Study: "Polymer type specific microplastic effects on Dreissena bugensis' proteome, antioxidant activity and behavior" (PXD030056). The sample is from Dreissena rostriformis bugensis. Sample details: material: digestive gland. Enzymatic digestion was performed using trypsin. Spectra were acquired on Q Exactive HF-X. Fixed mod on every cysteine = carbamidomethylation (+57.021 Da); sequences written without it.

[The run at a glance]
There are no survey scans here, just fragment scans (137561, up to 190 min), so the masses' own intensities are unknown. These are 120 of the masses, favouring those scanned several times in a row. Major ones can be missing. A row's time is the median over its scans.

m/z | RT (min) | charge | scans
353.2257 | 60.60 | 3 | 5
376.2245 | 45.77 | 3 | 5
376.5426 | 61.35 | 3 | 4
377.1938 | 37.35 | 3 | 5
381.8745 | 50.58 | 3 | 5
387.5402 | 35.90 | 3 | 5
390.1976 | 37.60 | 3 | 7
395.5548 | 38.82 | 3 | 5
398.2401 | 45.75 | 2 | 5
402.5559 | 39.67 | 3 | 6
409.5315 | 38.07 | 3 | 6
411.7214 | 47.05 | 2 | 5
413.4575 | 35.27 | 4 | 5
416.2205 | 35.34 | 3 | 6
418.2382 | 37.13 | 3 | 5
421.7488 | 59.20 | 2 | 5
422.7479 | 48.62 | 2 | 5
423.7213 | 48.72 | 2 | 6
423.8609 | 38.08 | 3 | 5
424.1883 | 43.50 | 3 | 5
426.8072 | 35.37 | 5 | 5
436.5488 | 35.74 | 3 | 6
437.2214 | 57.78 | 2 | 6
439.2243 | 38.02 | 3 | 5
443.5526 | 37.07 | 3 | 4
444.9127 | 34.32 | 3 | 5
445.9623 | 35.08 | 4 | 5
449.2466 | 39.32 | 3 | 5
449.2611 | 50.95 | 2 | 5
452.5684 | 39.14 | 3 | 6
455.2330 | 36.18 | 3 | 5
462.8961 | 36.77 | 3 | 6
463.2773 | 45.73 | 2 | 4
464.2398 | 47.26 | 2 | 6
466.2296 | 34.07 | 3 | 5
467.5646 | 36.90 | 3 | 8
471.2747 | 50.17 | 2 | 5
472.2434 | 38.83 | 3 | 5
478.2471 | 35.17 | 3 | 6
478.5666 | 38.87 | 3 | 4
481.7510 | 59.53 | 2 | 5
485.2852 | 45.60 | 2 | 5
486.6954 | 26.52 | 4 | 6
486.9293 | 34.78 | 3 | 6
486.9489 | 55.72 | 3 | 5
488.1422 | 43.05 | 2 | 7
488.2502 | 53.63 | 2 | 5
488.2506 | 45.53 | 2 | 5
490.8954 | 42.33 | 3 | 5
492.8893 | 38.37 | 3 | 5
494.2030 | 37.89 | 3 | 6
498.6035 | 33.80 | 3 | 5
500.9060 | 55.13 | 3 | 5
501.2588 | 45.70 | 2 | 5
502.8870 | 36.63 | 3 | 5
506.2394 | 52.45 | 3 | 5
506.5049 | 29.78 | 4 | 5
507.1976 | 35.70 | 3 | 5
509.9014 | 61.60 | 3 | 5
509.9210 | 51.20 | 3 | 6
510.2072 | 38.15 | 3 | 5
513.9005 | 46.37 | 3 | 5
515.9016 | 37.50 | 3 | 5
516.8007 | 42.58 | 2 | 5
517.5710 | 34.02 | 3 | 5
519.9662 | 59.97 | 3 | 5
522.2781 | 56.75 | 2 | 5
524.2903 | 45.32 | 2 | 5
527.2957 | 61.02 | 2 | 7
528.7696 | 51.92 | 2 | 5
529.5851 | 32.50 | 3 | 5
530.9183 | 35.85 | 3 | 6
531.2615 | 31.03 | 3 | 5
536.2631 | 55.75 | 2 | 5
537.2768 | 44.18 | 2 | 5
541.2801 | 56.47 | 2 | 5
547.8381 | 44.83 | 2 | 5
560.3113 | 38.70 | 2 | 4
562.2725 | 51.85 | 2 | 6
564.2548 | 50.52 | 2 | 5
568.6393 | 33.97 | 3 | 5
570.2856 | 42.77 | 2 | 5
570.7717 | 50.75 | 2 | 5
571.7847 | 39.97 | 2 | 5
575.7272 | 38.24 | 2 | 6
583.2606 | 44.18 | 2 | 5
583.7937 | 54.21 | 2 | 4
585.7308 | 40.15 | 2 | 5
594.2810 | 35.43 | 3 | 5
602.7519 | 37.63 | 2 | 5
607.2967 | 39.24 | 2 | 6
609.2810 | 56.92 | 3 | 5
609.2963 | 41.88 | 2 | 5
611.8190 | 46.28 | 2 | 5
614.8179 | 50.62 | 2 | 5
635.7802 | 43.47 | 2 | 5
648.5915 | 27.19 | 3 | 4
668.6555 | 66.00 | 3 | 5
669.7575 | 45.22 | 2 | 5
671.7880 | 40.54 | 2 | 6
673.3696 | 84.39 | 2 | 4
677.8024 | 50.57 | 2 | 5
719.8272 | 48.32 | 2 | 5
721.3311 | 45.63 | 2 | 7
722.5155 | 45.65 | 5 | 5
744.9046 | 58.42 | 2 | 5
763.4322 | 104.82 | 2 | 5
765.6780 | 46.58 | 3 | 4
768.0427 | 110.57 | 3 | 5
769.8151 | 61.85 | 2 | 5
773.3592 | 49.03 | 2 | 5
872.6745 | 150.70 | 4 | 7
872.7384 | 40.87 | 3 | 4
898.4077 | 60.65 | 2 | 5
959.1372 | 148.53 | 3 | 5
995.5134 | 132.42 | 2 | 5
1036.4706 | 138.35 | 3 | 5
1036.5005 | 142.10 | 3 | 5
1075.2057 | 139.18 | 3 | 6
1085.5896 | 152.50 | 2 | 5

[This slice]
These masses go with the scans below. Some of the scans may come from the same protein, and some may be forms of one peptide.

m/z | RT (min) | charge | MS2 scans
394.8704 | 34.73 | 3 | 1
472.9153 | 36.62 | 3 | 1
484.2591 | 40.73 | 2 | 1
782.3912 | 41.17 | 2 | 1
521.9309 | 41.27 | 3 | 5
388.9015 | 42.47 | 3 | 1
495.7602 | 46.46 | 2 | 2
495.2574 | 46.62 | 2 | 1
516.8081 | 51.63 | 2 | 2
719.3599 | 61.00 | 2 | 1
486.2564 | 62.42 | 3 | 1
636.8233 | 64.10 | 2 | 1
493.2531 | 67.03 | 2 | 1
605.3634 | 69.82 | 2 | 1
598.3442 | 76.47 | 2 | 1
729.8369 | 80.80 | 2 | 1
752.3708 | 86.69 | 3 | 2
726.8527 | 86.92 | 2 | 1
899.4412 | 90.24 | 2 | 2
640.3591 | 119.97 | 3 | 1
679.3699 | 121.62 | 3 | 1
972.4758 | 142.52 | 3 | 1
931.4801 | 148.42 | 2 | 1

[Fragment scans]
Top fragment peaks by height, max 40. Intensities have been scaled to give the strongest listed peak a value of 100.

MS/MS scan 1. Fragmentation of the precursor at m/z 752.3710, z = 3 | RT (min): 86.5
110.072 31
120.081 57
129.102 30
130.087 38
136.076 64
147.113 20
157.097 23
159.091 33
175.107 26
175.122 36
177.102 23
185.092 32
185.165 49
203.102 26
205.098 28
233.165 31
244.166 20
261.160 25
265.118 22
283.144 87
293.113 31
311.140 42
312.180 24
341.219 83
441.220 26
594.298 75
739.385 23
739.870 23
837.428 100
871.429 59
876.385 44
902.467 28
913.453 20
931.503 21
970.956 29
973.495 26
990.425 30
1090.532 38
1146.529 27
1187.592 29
Top candidate: YFVGDPVWTPVNRPADEHR
Estimated confidence: favoured
From: Acireductone dioxygenase (DPMN_068660, A0A9D3YY07, Dreissena polymorpha), if the peptide is right
Labelled peaks: 110.072 is imm H, 120.081 is imm F, 136.076 is imm Y, 159.091 is imm W, 175.122 is y1+, 283.144 is a2+, 311.140 is b2+, 312.180 is y2+, 441.220 is y3+, 837.428 is y14++

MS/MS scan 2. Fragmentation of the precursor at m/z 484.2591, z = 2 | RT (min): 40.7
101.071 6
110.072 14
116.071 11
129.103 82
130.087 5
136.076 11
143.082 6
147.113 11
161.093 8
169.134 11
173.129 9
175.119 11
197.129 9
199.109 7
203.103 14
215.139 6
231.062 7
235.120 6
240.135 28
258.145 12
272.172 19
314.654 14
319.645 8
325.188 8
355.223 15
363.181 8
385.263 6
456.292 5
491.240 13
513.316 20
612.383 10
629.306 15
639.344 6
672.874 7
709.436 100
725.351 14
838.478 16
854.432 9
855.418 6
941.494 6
Top candidate: LSQYLESK
Estimated confidence: favoured
From: Uncharacterized protein (DPMN_145070, A0A9D4F590, Dreissena polymorpha), if the peptide is right
Labelled peaks: 101.071 is imm Q, 129.103 is y1-H2O+, 130.087 is y1-NH3+, 136.076 is imm Y, 147.113 is y1+, 173.129 is a2+, 363.181 is y3+, 639.344 is y5+, 854.432 is y7+
Probable second peptide in the scan: KEPVQLPR [z=2] - 175.119 is y1+, 258.145 is b2+, 272.172 is y2+, 513.316 is y4+, 612.383 is y5+, 709.436 is y6+, 838.478 is y7+

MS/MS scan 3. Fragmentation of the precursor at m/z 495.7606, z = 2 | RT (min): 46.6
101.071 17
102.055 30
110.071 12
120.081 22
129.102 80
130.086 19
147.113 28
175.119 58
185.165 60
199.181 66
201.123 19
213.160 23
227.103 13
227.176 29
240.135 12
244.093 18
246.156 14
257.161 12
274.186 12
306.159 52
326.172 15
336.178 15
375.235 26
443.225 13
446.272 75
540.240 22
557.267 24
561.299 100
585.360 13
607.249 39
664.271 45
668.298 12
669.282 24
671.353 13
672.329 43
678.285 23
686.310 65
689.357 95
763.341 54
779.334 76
Top candidate: LLVGCDNAK isolated at M+1
Estimated confidence: secure
From: Coronin (DPMN_056137, A0A9D4CSN0, Dreissena polymorpha)
Labelled peaks: 129.102 is y1-H2O+, 130.086 is y1-NH3+, 147.113 is y1+, 199.181 is a2+, 201.123 is y2-NH3+, 227.176 is b2+, 607.249 is y5+, 664.271 is y6+, 763.341 is y7+

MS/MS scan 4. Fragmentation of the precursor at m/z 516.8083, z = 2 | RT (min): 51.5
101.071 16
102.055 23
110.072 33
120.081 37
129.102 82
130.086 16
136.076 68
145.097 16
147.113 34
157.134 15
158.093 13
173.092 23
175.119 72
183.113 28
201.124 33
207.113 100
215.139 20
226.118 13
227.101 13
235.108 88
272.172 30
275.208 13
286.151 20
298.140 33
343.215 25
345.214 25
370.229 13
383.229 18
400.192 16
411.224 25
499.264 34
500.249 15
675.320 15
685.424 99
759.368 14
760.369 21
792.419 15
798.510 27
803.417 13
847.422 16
Top candidate: AYLPEAIKK
Estimated confidence: secure
From: Signal peptidase complex subunit 1 (DPMN_119604, A0A9D4JS31, Dreissena polymorpha)
Labelled peaks: 102.055 is imm E, 129.102 is y1-H2O+, 130.086 is y1-NH3+, 136.076 is imm Y, 147.113 is y1+, 207.113 is a2+, 235.108 is b2+, 275.208 is y2+, 298.140 is internal PEA, 343.215 is y6++, 411.224 is internal LPEA, 685.424 is y6+, 798.510 is y7+

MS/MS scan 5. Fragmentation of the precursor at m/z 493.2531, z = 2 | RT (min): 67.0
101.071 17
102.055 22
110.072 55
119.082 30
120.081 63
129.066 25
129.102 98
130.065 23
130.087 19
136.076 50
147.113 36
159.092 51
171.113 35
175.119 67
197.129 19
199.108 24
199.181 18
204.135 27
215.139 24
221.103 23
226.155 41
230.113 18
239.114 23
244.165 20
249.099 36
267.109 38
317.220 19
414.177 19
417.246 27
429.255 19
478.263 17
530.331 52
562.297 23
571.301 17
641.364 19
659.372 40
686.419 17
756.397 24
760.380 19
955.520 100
Top candidate: TQEYFLGK
Estimated confidence: secure
From: Endoplasmic reticulum lectin 1 (DPMN_097413, A0A9D4LA86, Dreissena polymorpha)
Labelled peaks: 101.071 is imm Q, 102.055 is imm E, 120.081 is imm F, 129.102 is y1-H2O+, 130.087 is y1-NH3+, 136.076 is imm Y, 147.113 is y1+, 204.135 is y2+, 230.113 is b2+, 317.220 is y3+, 756.397 is y6+

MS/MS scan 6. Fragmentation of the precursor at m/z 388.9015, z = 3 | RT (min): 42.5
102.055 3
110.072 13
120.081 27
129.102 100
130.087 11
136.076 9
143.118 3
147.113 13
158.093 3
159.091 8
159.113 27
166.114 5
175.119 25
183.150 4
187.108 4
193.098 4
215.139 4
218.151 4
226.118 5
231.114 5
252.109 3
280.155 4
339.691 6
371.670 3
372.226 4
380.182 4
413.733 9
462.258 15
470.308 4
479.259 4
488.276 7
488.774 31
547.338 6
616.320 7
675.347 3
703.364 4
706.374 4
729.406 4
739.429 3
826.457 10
Top candidate: LKPPLHNFAK
Estimated confidence: secure
From: Uncharacterized protein (DPMN_145070, A0A9D4F590, Dreissena polymorpha)
Labelled peaks: 110.072 is imm H, 120.081 is imm F, 129.102 is y1-H2O+, 130.087 is y1-NH3+, 147.113 is y1+, 218.151 is y2+, 413.733 is y7++, 462.258 is y8++, 479.259 is y4+, 616.320 is y5+, 729.406 is y6+, 826.457 is y7+

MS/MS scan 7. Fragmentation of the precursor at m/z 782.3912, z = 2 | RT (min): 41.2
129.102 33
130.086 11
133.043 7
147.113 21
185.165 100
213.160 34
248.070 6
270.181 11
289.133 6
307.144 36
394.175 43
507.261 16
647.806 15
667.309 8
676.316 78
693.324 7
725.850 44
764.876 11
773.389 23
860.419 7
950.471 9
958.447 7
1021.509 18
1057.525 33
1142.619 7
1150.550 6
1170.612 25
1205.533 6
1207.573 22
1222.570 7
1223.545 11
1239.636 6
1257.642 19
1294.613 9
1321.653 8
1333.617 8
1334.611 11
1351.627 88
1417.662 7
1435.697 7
Top candidate: LVGSGEATRGEISCK
Estimated confidence: favoured
Labelled peaks: 129.102 is y1-H2O+, 130.086 is y1-NH3+, 133.043 is imm C(cam), 147.113 is y1+, 185.165 is a2+, 213.160 is b2+, 248.070 is internal SC, 270.181 is b3+, 289.133 is y2-H2O+, 307.144 is y2+, 394.175 is y3+, 507.261 is y4+, 647.806 is y12++, 667.309 is y13-H2O++, 676.316 is y13++, 693.324 is y6+, 725.850 is y14++, 773.389 is prec-H2O++, 950.471 is y8+, 1021.509 is y9+, 1057.525 is b11+, 1142.619 is a12+, 1150.550 is y10+, 1170.612 is b12+, 1207.573 is y11+, 1239.636 is b13-H2O+, 1257.642 is b13+, 1294.613 is y12+, 1333.617 is y13-H2O+, 1334.611 is y13-NH3+, 1351.627 is y13+, 1417.662 is b14+

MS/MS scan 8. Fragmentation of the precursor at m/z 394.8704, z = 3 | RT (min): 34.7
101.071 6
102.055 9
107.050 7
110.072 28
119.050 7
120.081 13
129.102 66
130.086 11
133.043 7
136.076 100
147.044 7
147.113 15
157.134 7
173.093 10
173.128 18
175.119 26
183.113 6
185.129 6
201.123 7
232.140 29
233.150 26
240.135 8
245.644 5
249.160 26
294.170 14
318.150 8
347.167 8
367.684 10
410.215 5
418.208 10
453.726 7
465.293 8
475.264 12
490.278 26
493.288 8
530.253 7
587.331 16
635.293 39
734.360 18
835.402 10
Top candidate: YLATVCKDGR
Estimated confidence: secure
From: Coronin (DPMN_056137, A0A9D4CSN0, Dreissena polymorpha)
Labelled peaks: 133.043 is imm C(cam), 136.076 is imm Y, 157.134 is internal LA-CO, 173.093 is internal AT, 173.128 is internal TV-CO, 175.119 is y1+, 183.113 is internal TV-H2O, 185.129 is internal LA, 201.123 is internal TV, 232.140 is y2+, 249.160 is a2+, 318.150 is y5++, 347.167 is y3+, 367.684 is y6++, 418.208 is y7++, 453.726 is y8++, 475.264 is y4+, 635.293 is y5+, 734.360 is y6+, 835.402 is y7+

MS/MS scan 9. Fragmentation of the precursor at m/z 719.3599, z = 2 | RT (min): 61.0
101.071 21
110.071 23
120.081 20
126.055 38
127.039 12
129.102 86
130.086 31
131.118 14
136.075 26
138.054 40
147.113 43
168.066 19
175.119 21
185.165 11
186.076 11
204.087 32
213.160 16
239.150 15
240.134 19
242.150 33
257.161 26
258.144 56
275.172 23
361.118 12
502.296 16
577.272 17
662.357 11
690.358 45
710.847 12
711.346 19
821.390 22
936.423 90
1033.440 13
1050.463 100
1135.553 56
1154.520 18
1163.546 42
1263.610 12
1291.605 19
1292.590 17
Top candidate: RYEQIMDNIQK
Estimated confidence: secure
From: Uncharacterized protein (DPMN_145070, A0A9D4F590, Dreissena polymorpha)
Labelled peaks: 101.071 is imm Q, 129.102 is y1-H2O+, 130.086 is y1-NH3+, 136.075 is imm Y, 147.113 is y1+, 242.150 is internal QI, 257.161 is y2-H2O+, 258.144 is y2-NH3+, 275.172 is y2+, 361.118 is internal MDN, 502.296 is y4+, 577.272 is b4+, 662.357 is a5+, 690.358 is b5+, 710.847 is prec-NH3++, 711.346 is prec-NH3++ 13C, 821.390 is b6+, 936.423 is b7+, 1033.440 is b8-NH3+, 1050.463 is b8+, 1135.553 is a9+, 1163.546 is b9+, 1263.610 is y10-H2O+, 1291.605 is b10+

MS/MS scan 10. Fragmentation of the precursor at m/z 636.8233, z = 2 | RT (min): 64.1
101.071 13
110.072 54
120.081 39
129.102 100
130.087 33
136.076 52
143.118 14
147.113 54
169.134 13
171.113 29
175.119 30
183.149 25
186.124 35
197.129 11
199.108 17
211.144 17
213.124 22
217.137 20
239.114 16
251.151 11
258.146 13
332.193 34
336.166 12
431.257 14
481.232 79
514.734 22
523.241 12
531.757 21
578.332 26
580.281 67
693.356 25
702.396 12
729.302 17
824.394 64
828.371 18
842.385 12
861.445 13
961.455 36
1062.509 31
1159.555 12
Top candidate: IPTHMDFVGQK
Estimated confidence: secure
From: Signal peptidase complex subunit 1 (DPMN_119604, A0A9D4JS31, Dreissena polymorpha)
Labelled peaks: 101.071 is imm Q, 110.072 is imm H, 120.081 is imm F, 129.102 is y1-H2O+, 130.087 is y1-NH3+, 147.113 is y1+, 171.113 is internal PT-CO, 183.149 is a2+, 199.108 is internal PT, 211.144 is b2+, 239.114 is internal TH, 258.146 is y2-NH3+, 332.193 is y3+, 336.166 is internal PTH, 431.257 is y4+, 481.232 is y8++, 523.241 is y9-NH3++, 531.757 is y9++, 578.332 is y5+, 693.356 is y6+, 729.302 is internal PTHMDF, 824.394 is y7+, 842.385 is b7+, 961.455 is y8+, 1062.509 is y9+, 1159.555 is y10+

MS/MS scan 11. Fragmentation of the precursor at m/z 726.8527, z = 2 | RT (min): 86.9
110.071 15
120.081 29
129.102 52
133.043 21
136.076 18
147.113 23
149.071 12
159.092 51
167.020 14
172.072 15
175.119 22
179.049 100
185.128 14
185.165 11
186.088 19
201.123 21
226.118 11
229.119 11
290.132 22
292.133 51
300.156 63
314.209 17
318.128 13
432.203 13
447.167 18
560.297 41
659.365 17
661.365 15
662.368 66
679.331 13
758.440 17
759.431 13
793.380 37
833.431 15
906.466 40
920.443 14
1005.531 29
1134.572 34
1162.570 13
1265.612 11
Top candidate: WMEVINSATSSAR isolated at M+1
Estimated confidence: secure
From: FERM, RhoGEF and pleckstrin domain-containing protein 2 (DPMN_135297, A0A9D4FYS0, Dreissena polymorpha)
Labelled peaks: 159.092 is imm W, 175.119 is y1+, 290.132 is a2+, 318.128 is b2+, 447.167 is b3+, 679.331 is y7+, 793.380 is y8+, 906.466 is y9+, 1005.531 is y10+, 1134.572 is y11+, 1265.612 is y12+

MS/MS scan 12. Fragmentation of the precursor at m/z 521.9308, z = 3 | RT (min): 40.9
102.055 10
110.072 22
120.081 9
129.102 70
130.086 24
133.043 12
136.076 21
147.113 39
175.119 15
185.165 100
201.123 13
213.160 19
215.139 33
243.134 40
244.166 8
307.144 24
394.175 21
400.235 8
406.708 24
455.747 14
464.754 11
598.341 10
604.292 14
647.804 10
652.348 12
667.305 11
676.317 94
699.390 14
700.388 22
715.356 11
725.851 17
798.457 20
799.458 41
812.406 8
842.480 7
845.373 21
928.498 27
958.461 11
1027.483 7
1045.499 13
Top candidate: LVGSGEATRGEISCK
Estimated confidence: favoured
Labelled peaks: 102.055 is imm E, 129.102 is y1-H2O+, 130.086 is y1-NH3+, 133.043 is imm C(cam), 147.113 is y1+, 185.165 is a2+, 201.123 is internal IS, 213.160 is b2+, 215.139 is internal EI-CO, 243.134 is internal EI, 307.144 is y2+, 394.175 is y3+, 604.292 is y11++, 647.804 is y12++, 667.305 is y13-H2O++, 676.317 is y13++, 715.356 is b8+, 725.851 is y14++

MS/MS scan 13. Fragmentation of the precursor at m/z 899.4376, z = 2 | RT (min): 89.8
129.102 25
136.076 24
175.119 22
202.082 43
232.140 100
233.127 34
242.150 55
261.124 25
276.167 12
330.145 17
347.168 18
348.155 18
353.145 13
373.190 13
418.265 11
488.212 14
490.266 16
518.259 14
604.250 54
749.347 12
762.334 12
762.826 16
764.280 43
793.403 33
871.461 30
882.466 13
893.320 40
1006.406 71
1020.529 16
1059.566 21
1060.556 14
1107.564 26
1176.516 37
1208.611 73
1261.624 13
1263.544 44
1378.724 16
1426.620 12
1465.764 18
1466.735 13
Top candidate: SNMSGITSNISTLSETR
Estimated confidence: secure
From: FERM, RhoGEF and pleckstrin domain-containing protein 2 (DPMN_135297, A0A9D4FYS0, Dreissena polymorpha)
Labelled peaks: 175.119 is y1+, 202.082 is b2+, 276.167 is y2+, 793.403 is y7+, 1020.529 is y9+, 1107.564 is y10+, 1176.516 is b12-NH3+, 1208.611 is y11+, 1378.724 is y13+, 1465.764 is y14+

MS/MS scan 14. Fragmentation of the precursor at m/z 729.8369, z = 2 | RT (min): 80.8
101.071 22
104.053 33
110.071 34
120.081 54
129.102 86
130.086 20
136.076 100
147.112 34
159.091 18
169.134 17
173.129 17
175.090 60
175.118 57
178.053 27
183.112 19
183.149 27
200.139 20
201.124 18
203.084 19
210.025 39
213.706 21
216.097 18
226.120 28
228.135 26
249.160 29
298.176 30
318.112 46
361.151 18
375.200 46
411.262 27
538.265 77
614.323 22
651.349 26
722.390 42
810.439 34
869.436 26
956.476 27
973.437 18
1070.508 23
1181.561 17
Top candidate: MADANSFAIYGGNK
Estimated confidence: secure
From: FERM, RhoGEF and pleckstrin domain-containing protein 2 (DPMN_135297, A0A9D4FYS0, Dreissena polymorpha)
Labelled peaks: 104.053 is imm M, 120.081 is imm F, 129.102 is y1-H2O+, 130.086 is y1-NH3+, 136.076 is imm Y, 147.112 is y1+, 175.090 is a2+, 203.084 is b2+, 318.112 is b3+, 375.200 is y4+, 538.265 is y5+, 651.349 is y6+, 722.390 is y7+, 869.436 is y8+, 956.476 is y9+, 1070.508 is y10+

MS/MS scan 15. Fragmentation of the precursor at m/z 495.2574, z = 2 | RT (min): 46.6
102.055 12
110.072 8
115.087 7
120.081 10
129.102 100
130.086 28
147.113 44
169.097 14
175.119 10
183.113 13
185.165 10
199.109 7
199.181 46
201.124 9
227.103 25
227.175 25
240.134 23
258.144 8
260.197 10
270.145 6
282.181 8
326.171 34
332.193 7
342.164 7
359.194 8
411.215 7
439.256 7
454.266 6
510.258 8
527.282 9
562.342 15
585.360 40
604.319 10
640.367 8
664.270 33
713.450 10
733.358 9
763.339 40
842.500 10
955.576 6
Top candidate: LLVGCDNAK
Estimated confidence: secure
From: Coronin (DPMN_056137, A0A9D4CSN0, Dreissena polymorpha)
Labelled peaks: 129.102 is y1-H2O+, 130.086 is y1-NH3+, 147.113 is y1+, 199.181 is a2+, 201.124 is y2-NH3+, 227.175 is b2+, 332.193 is y3+, 664.270 is y6+, 763.339 is y7+

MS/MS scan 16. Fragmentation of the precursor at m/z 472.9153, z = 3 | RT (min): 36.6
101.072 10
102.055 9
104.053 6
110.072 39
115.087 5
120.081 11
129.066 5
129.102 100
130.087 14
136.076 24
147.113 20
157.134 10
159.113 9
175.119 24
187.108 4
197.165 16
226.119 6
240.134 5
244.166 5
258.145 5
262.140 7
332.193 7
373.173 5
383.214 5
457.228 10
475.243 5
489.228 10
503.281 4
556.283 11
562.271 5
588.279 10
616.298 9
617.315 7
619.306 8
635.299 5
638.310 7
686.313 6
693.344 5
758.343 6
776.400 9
Top candidate: KIPTHM(+15.99)DFVGQK
Estimated confidence: probable
From: Signal peptidase complex subunit 1 (DPMN_119604, A0A9D4JS31, Dreissena polymorpha)
Labelled peaks: 101.072 is imm Q, 104.053 is imm M, 110.072 is imm H, 120.081 is imm F, 129.102 is y1-H2O+, 130.087 is y1-NH3+, 147.113 is y1+, 258.145 is y2-NH3+, 332.193 is y3+, 457.228 is y8-CH4SO++, 489.228 is y8++, 556.283 is y10-CH4SO++, 588.279 is y10++

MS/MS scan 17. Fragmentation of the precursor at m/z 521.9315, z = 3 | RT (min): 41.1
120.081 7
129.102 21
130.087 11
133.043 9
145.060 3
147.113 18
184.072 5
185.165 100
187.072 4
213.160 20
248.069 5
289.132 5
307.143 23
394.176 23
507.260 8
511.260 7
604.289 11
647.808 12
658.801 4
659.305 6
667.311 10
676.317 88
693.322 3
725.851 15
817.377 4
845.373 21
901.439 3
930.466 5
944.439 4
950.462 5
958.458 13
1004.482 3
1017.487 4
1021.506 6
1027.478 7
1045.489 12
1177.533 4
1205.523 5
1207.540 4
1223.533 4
Top candidate: LVGSGEATRGEISCK
Estimated confidence: favoured
Labelled peaks: 129.102 is y1-H2O+, 130.087 is y1-NH3+, 133.043 is imm C(cam), 145.060 is internal GS, 147.113 is y1+, 185.165 is a2+, 187.072 is internal GE, 213.160 is b2+, 248.069 is internal SC, 289.132 is y2-H2O+, 307.143 is y2+, 394.176 is y3+, 507.260 is y4+, 511.260 is y9++, 604.289 is y11++, 647.808 is y12++, 667.311 is y13-H2O++, 676.317 is y13++, 693.322 is y6+, 725.851 is y14++, 950.462 is y8+, 1004.482 is y9-NH3+, 1021.506 is y9+

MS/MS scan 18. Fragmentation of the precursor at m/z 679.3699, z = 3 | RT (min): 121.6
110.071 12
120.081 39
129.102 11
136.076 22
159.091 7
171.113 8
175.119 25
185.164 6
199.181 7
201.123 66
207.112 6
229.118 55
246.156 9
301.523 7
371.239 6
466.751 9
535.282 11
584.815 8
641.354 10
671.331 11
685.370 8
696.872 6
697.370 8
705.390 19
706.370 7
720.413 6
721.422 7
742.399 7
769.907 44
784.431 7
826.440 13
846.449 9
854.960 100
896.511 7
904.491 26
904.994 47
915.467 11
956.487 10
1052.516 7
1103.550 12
Top candidate: not identified

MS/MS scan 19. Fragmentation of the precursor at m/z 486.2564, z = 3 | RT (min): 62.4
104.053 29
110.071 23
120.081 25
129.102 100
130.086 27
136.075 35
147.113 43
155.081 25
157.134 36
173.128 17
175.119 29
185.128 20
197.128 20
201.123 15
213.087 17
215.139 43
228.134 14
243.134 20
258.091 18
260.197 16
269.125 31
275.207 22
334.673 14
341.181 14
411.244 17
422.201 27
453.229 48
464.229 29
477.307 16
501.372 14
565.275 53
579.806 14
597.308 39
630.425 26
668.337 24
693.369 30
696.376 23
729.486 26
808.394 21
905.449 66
Top candidate: PGNLGLPDKTTMGR
Estimated confidence: secure
From: Uncharacterized protein (DPMN_145070, A0A9D4F590, Dreissena polymorpha)
Labelled peaks: 104.053 is imm M, 155.081 is b2+, 175.119 is y1+, 269.125 is b3+, 341.181 is internal PDK, 422.201 is b5-NH3+, 453.229 is y8++, 464.229 is y4+, 565.275 is y5+, 693.369 is y6+, 808.394 is y7+, 905.449 is y8+

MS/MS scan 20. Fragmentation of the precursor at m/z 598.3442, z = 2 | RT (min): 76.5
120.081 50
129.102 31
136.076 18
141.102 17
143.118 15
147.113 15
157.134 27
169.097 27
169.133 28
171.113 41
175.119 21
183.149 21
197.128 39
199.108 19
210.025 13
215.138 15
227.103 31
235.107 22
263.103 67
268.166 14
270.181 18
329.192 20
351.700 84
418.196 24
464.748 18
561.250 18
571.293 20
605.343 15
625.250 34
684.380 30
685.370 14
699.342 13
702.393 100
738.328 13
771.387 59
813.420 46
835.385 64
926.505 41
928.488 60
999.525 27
Top candidate: VAVLELNQPGR
Estimated confidence: secure
From: Coronin (DPMN_056137, A0A9D4CSN0, Dreissena polymorpha)
Labelled peaks: 143.118 is a2+, 171.113 is b2+, 175.119 is y1+, 270.181 is b3+, 329.192 is y3+, 571.293 is y5+, 684.380 is y6+, 813.420 is y7+, 926.505 is y8+

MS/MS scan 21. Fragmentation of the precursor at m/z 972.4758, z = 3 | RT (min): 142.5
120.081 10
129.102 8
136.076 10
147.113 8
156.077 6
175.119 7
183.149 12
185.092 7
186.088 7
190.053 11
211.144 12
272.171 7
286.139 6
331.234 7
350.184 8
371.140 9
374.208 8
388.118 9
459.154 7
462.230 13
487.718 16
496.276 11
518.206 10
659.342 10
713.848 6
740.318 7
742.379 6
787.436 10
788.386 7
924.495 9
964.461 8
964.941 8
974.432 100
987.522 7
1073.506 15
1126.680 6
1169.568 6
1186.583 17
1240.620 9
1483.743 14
Top candidate: LGN(+0.98)PLYEETLDVSPSILVPHYDEGTR
Estimated confidence: probable
From: Coronin (DPMN_056137, A0A9D4CSN0, Dreissena polymorpha)
Labelled peaks: 136.076 is imm Y, 175.119 is y1+, 183.149 is internal PL-CO, 185.092 is internal SP, 211.144 is internal PL, 286.139 is b3+, 374.208 is internal PLY, 462.230 is y4+, 487.718 is y8++, 496.276 is b5+, 659.342 is b6+, 740.318 is y6+, 742.379 is y13++, 788.386 is b7+, 974.432 is y8+, 1073.506 is y9+, 1169.568 is y10-NH3+, 1186.583 is y10+, 1483.743 is y13+

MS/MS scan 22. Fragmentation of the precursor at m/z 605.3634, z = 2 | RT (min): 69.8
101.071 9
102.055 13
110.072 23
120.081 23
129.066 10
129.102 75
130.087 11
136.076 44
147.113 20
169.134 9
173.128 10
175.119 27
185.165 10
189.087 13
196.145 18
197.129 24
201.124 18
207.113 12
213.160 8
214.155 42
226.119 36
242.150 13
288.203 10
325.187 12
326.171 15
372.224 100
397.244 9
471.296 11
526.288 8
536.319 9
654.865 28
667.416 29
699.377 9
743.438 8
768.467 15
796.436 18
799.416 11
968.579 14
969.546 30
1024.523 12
Top candidate: QITVTPVVPQK
Estimated confidence: secure
From: FERM, RhoGEF and pleckstrin domain-containing protein 2 (DPMN_135297, A0A9D4FYS0, Dreissena polymorpha)
Labelled peaks: 101.071 is a1+, 129.102 is y1-H2O+, 130.087 is y1-NH3+, 147.113 is y1+, 214.155 is a2+, 242.150 is b2+, 325.187 is b3-H2O+, 326.171 is b3-NH3+, 372.224 is y3+, 397.244 is internal VTPV, 471.296 is y4+, 526.288 is b5-NH3+, 667.416 is y6+, 768.467 is y7+, 968.579 is y9+

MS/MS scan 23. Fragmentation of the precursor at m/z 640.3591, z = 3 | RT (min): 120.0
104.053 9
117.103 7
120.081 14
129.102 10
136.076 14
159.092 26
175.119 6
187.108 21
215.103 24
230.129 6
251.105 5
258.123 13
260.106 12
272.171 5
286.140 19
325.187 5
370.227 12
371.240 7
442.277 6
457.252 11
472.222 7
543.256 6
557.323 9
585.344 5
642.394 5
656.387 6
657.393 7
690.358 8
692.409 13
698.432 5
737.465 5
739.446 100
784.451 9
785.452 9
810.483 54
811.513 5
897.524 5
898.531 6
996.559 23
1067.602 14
Top candidate: VCYLPLNTFLLKPGQR
Estimated confidence: probable
From: FERM, RhoGEF and pleckstrin domain-containing protein 2 (DPMN_135297, A0A9D4FYS0, Dreissena polymorpha)
Labelled peaks: 120.081 is imm F, 136.076 is imm Y, 175.119 is y1+, 260.106 is b2+, 457.252 is y4+, 585.344 is y5+, 692.409 is y12++, 698.432 is y6+, 811.513 is y7+
Probable second peptide in the scan: DVAWAPSIGLPR [z=2] - 215.103 is b2+, 272.171 is y2+, 286.140 is b3+, 442.277 is y4+, 472.222 is b4+, 543.256 is b5+, 642.394 is y6+, 739.446 is y7+, 810.483 is y8+, 996.559 is y9+, 1067.602 is y10+

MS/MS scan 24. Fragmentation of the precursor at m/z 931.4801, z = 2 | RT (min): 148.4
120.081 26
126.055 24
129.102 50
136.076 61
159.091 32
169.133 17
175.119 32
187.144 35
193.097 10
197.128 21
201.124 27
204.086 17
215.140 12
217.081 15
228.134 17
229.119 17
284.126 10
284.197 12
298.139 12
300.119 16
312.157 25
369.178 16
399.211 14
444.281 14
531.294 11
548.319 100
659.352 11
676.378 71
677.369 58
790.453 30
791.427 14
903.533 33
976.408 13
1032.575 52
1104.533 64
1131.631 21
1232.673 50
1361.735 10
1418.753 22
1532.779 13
Top candidate: DTINGETVELLEPYLR
Estimated confidence: secure
From: Dynein heavy chain coiled coil stalk domain-containing protein (DPMN_161244, A0A9D4EPC9, Dreissena polymorpha)
Labelled peaks: 136.076 is imm Y, 175.119 is y1+, 187.144 is internal TI-CO, 197.128 is internal TI-H2O, 201.124 is internal TV, 215.140 is internal TI, 217.081 is b2+, 228.134 is internal IN, 229.119 is internal VE, 312.157 is b3-H2O+, 531.294 is y4-NH3+, 548.319 is y4+, 659.352 is y5-H2O+, 677.369 is y5+, 790.453 is y6+, 903.533 is y7+, 1032.575 is y8+, 1131.631 is y9+, 1232.673 is y10+, 1361.735 is y11+, 1418.753 is y12+, 1532.779 is y13+

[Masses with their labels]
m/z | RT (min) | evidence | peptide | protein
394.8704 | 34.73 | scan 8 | YLATVCKDGR | Coronin (A0A9D4CSN0)
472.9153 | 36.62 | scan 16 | KIPTHM(+15.99)DFVGQK | Signal peptidase complex subunit 1 (A0A9D4JS31)
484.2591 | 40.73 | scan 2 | LSQYLESK (uncertain) | Uncharacterized protein (A0A9D4F590), if the peptide is right
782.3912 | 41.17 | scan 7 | LVGSGEATRGEISCK (uncertain) | -
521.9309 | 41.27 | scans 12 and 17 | LVGSGEATRGEISCK (uncertain) | -
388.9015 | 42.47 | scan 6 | LKPPLHNFAK | Uncharacterized protein (A0A9D4F590)
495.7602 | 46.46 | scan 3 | LLVGCDNAK isolated at M+1 | Coronin (A0A9D4CSN0)
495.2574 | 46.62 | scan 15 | LLVGCDNAK | Coronin (A0A9D4CSN0)
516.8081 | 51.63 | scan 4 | AYLPEAIKK | Signal peptidase complex subunit 1 (A0A9D4JS31)
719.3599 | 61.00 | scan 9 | RYEQIMDNIQK | Uncharacterized protein (A0A9D4F590)
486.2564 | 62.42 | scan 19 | PGNLGLPDKTTMGR | Uncharacterized protein (A0A9D4F590)
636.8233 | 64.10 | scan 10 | IPTHMDFVGQK | Signal peptidase complex subunit 1 (A0A9D4JS31)
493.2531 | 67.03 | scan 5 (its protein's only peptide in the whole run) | TQEYFLGK | Endoplasmic reticulum lectin 1 (A0A9D4LA86) (rests on one peptide)
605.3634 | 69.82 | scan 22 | QITVTPVVPQK | FERM, RhoGEF and pleckstrin domain-containing protein 2 (A0A9D4FYS0)
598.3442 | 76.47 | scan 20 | VAVLELNQPGR | Coronin (A0A9D4CSN0)
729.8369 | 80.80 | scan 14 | MADANSFAIYGGNK | FERM, RhoGEF and pleckstrin domain-containing protein 2 (A0A9D4FYS0)
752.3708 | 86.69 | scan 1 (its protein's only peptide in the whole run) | YFVGDPVWTPVNRPADEHR (uncertain) | Acireductone dioxygenase (A0A9D3YY07), if the peptide is right (rests on one peptide)
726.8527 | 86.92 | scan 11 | WMEVINSATSSAR isolated at M+1 | FERM, RhoGEF and pleckstrin domain-containing protein 2 (A0A9D4FYS0)
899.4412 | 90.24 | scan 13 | SNMSGITSNISTLSETR | FERM, RhoGEF and pleckstrin domain-containing protein 2 (A0A9D4FYS0)
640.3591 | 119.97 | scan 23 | VCYLPLNTFLLKPGQR | FERM, RhoGEF and pleckstrin domain-containing protein 2 (A0A9D4FYS0)
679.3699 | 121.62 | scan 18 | unknown | -
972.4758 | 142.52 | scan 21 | LGN(+0.98)PLYEETLDVSPSILVPHYDEGTR | Coronin (A0A9D4CSN0)
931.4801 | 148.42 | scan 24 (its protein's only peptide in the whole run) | DTINGETVELLEPYLR | Dynein heavy chain coiled coil stalk domain-containing protein (A0A9D4EPC9) (rests on one peptide)

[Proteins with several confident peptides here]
- Scans 3, 8, 15, 20 and 21: 4 peptides of Coronin (DPMN_056137, A0A9D4CSN0, Dreissena polymorpha). These scans cover residues 55-65, 93-101, 184-193 and 248-273 of its 425 residues.
- Scans 4, 10 and 16: 3 peptides of Signal peptidase complex subunit 1 (DPMN_119604, A0A9D4JS31, Dreissena polymorpha). These scans cover residues 5-24 of its 109 residues.
- Scans 6, 9 and 19: 3 peptides of Uncharacterized protein (DPMN_145070, A0A9D4F590, Dreissena polymorpha). These scans cover residues 2-15, 178-188 and 424-433 of its 540 residues. Scan 2 may belong here too.
- Scans 11, 13, 14, 22 and 23: 5 peptides of FERM, RhoGEF and pleckstrin domain-containing protein 2 (DPMN_135297, A0A9D4FYS0, Dreissena polymorpha). These scans cover residues 256-266, 324-340, 494-509, 641-654 and 833-845 of its 858 residues.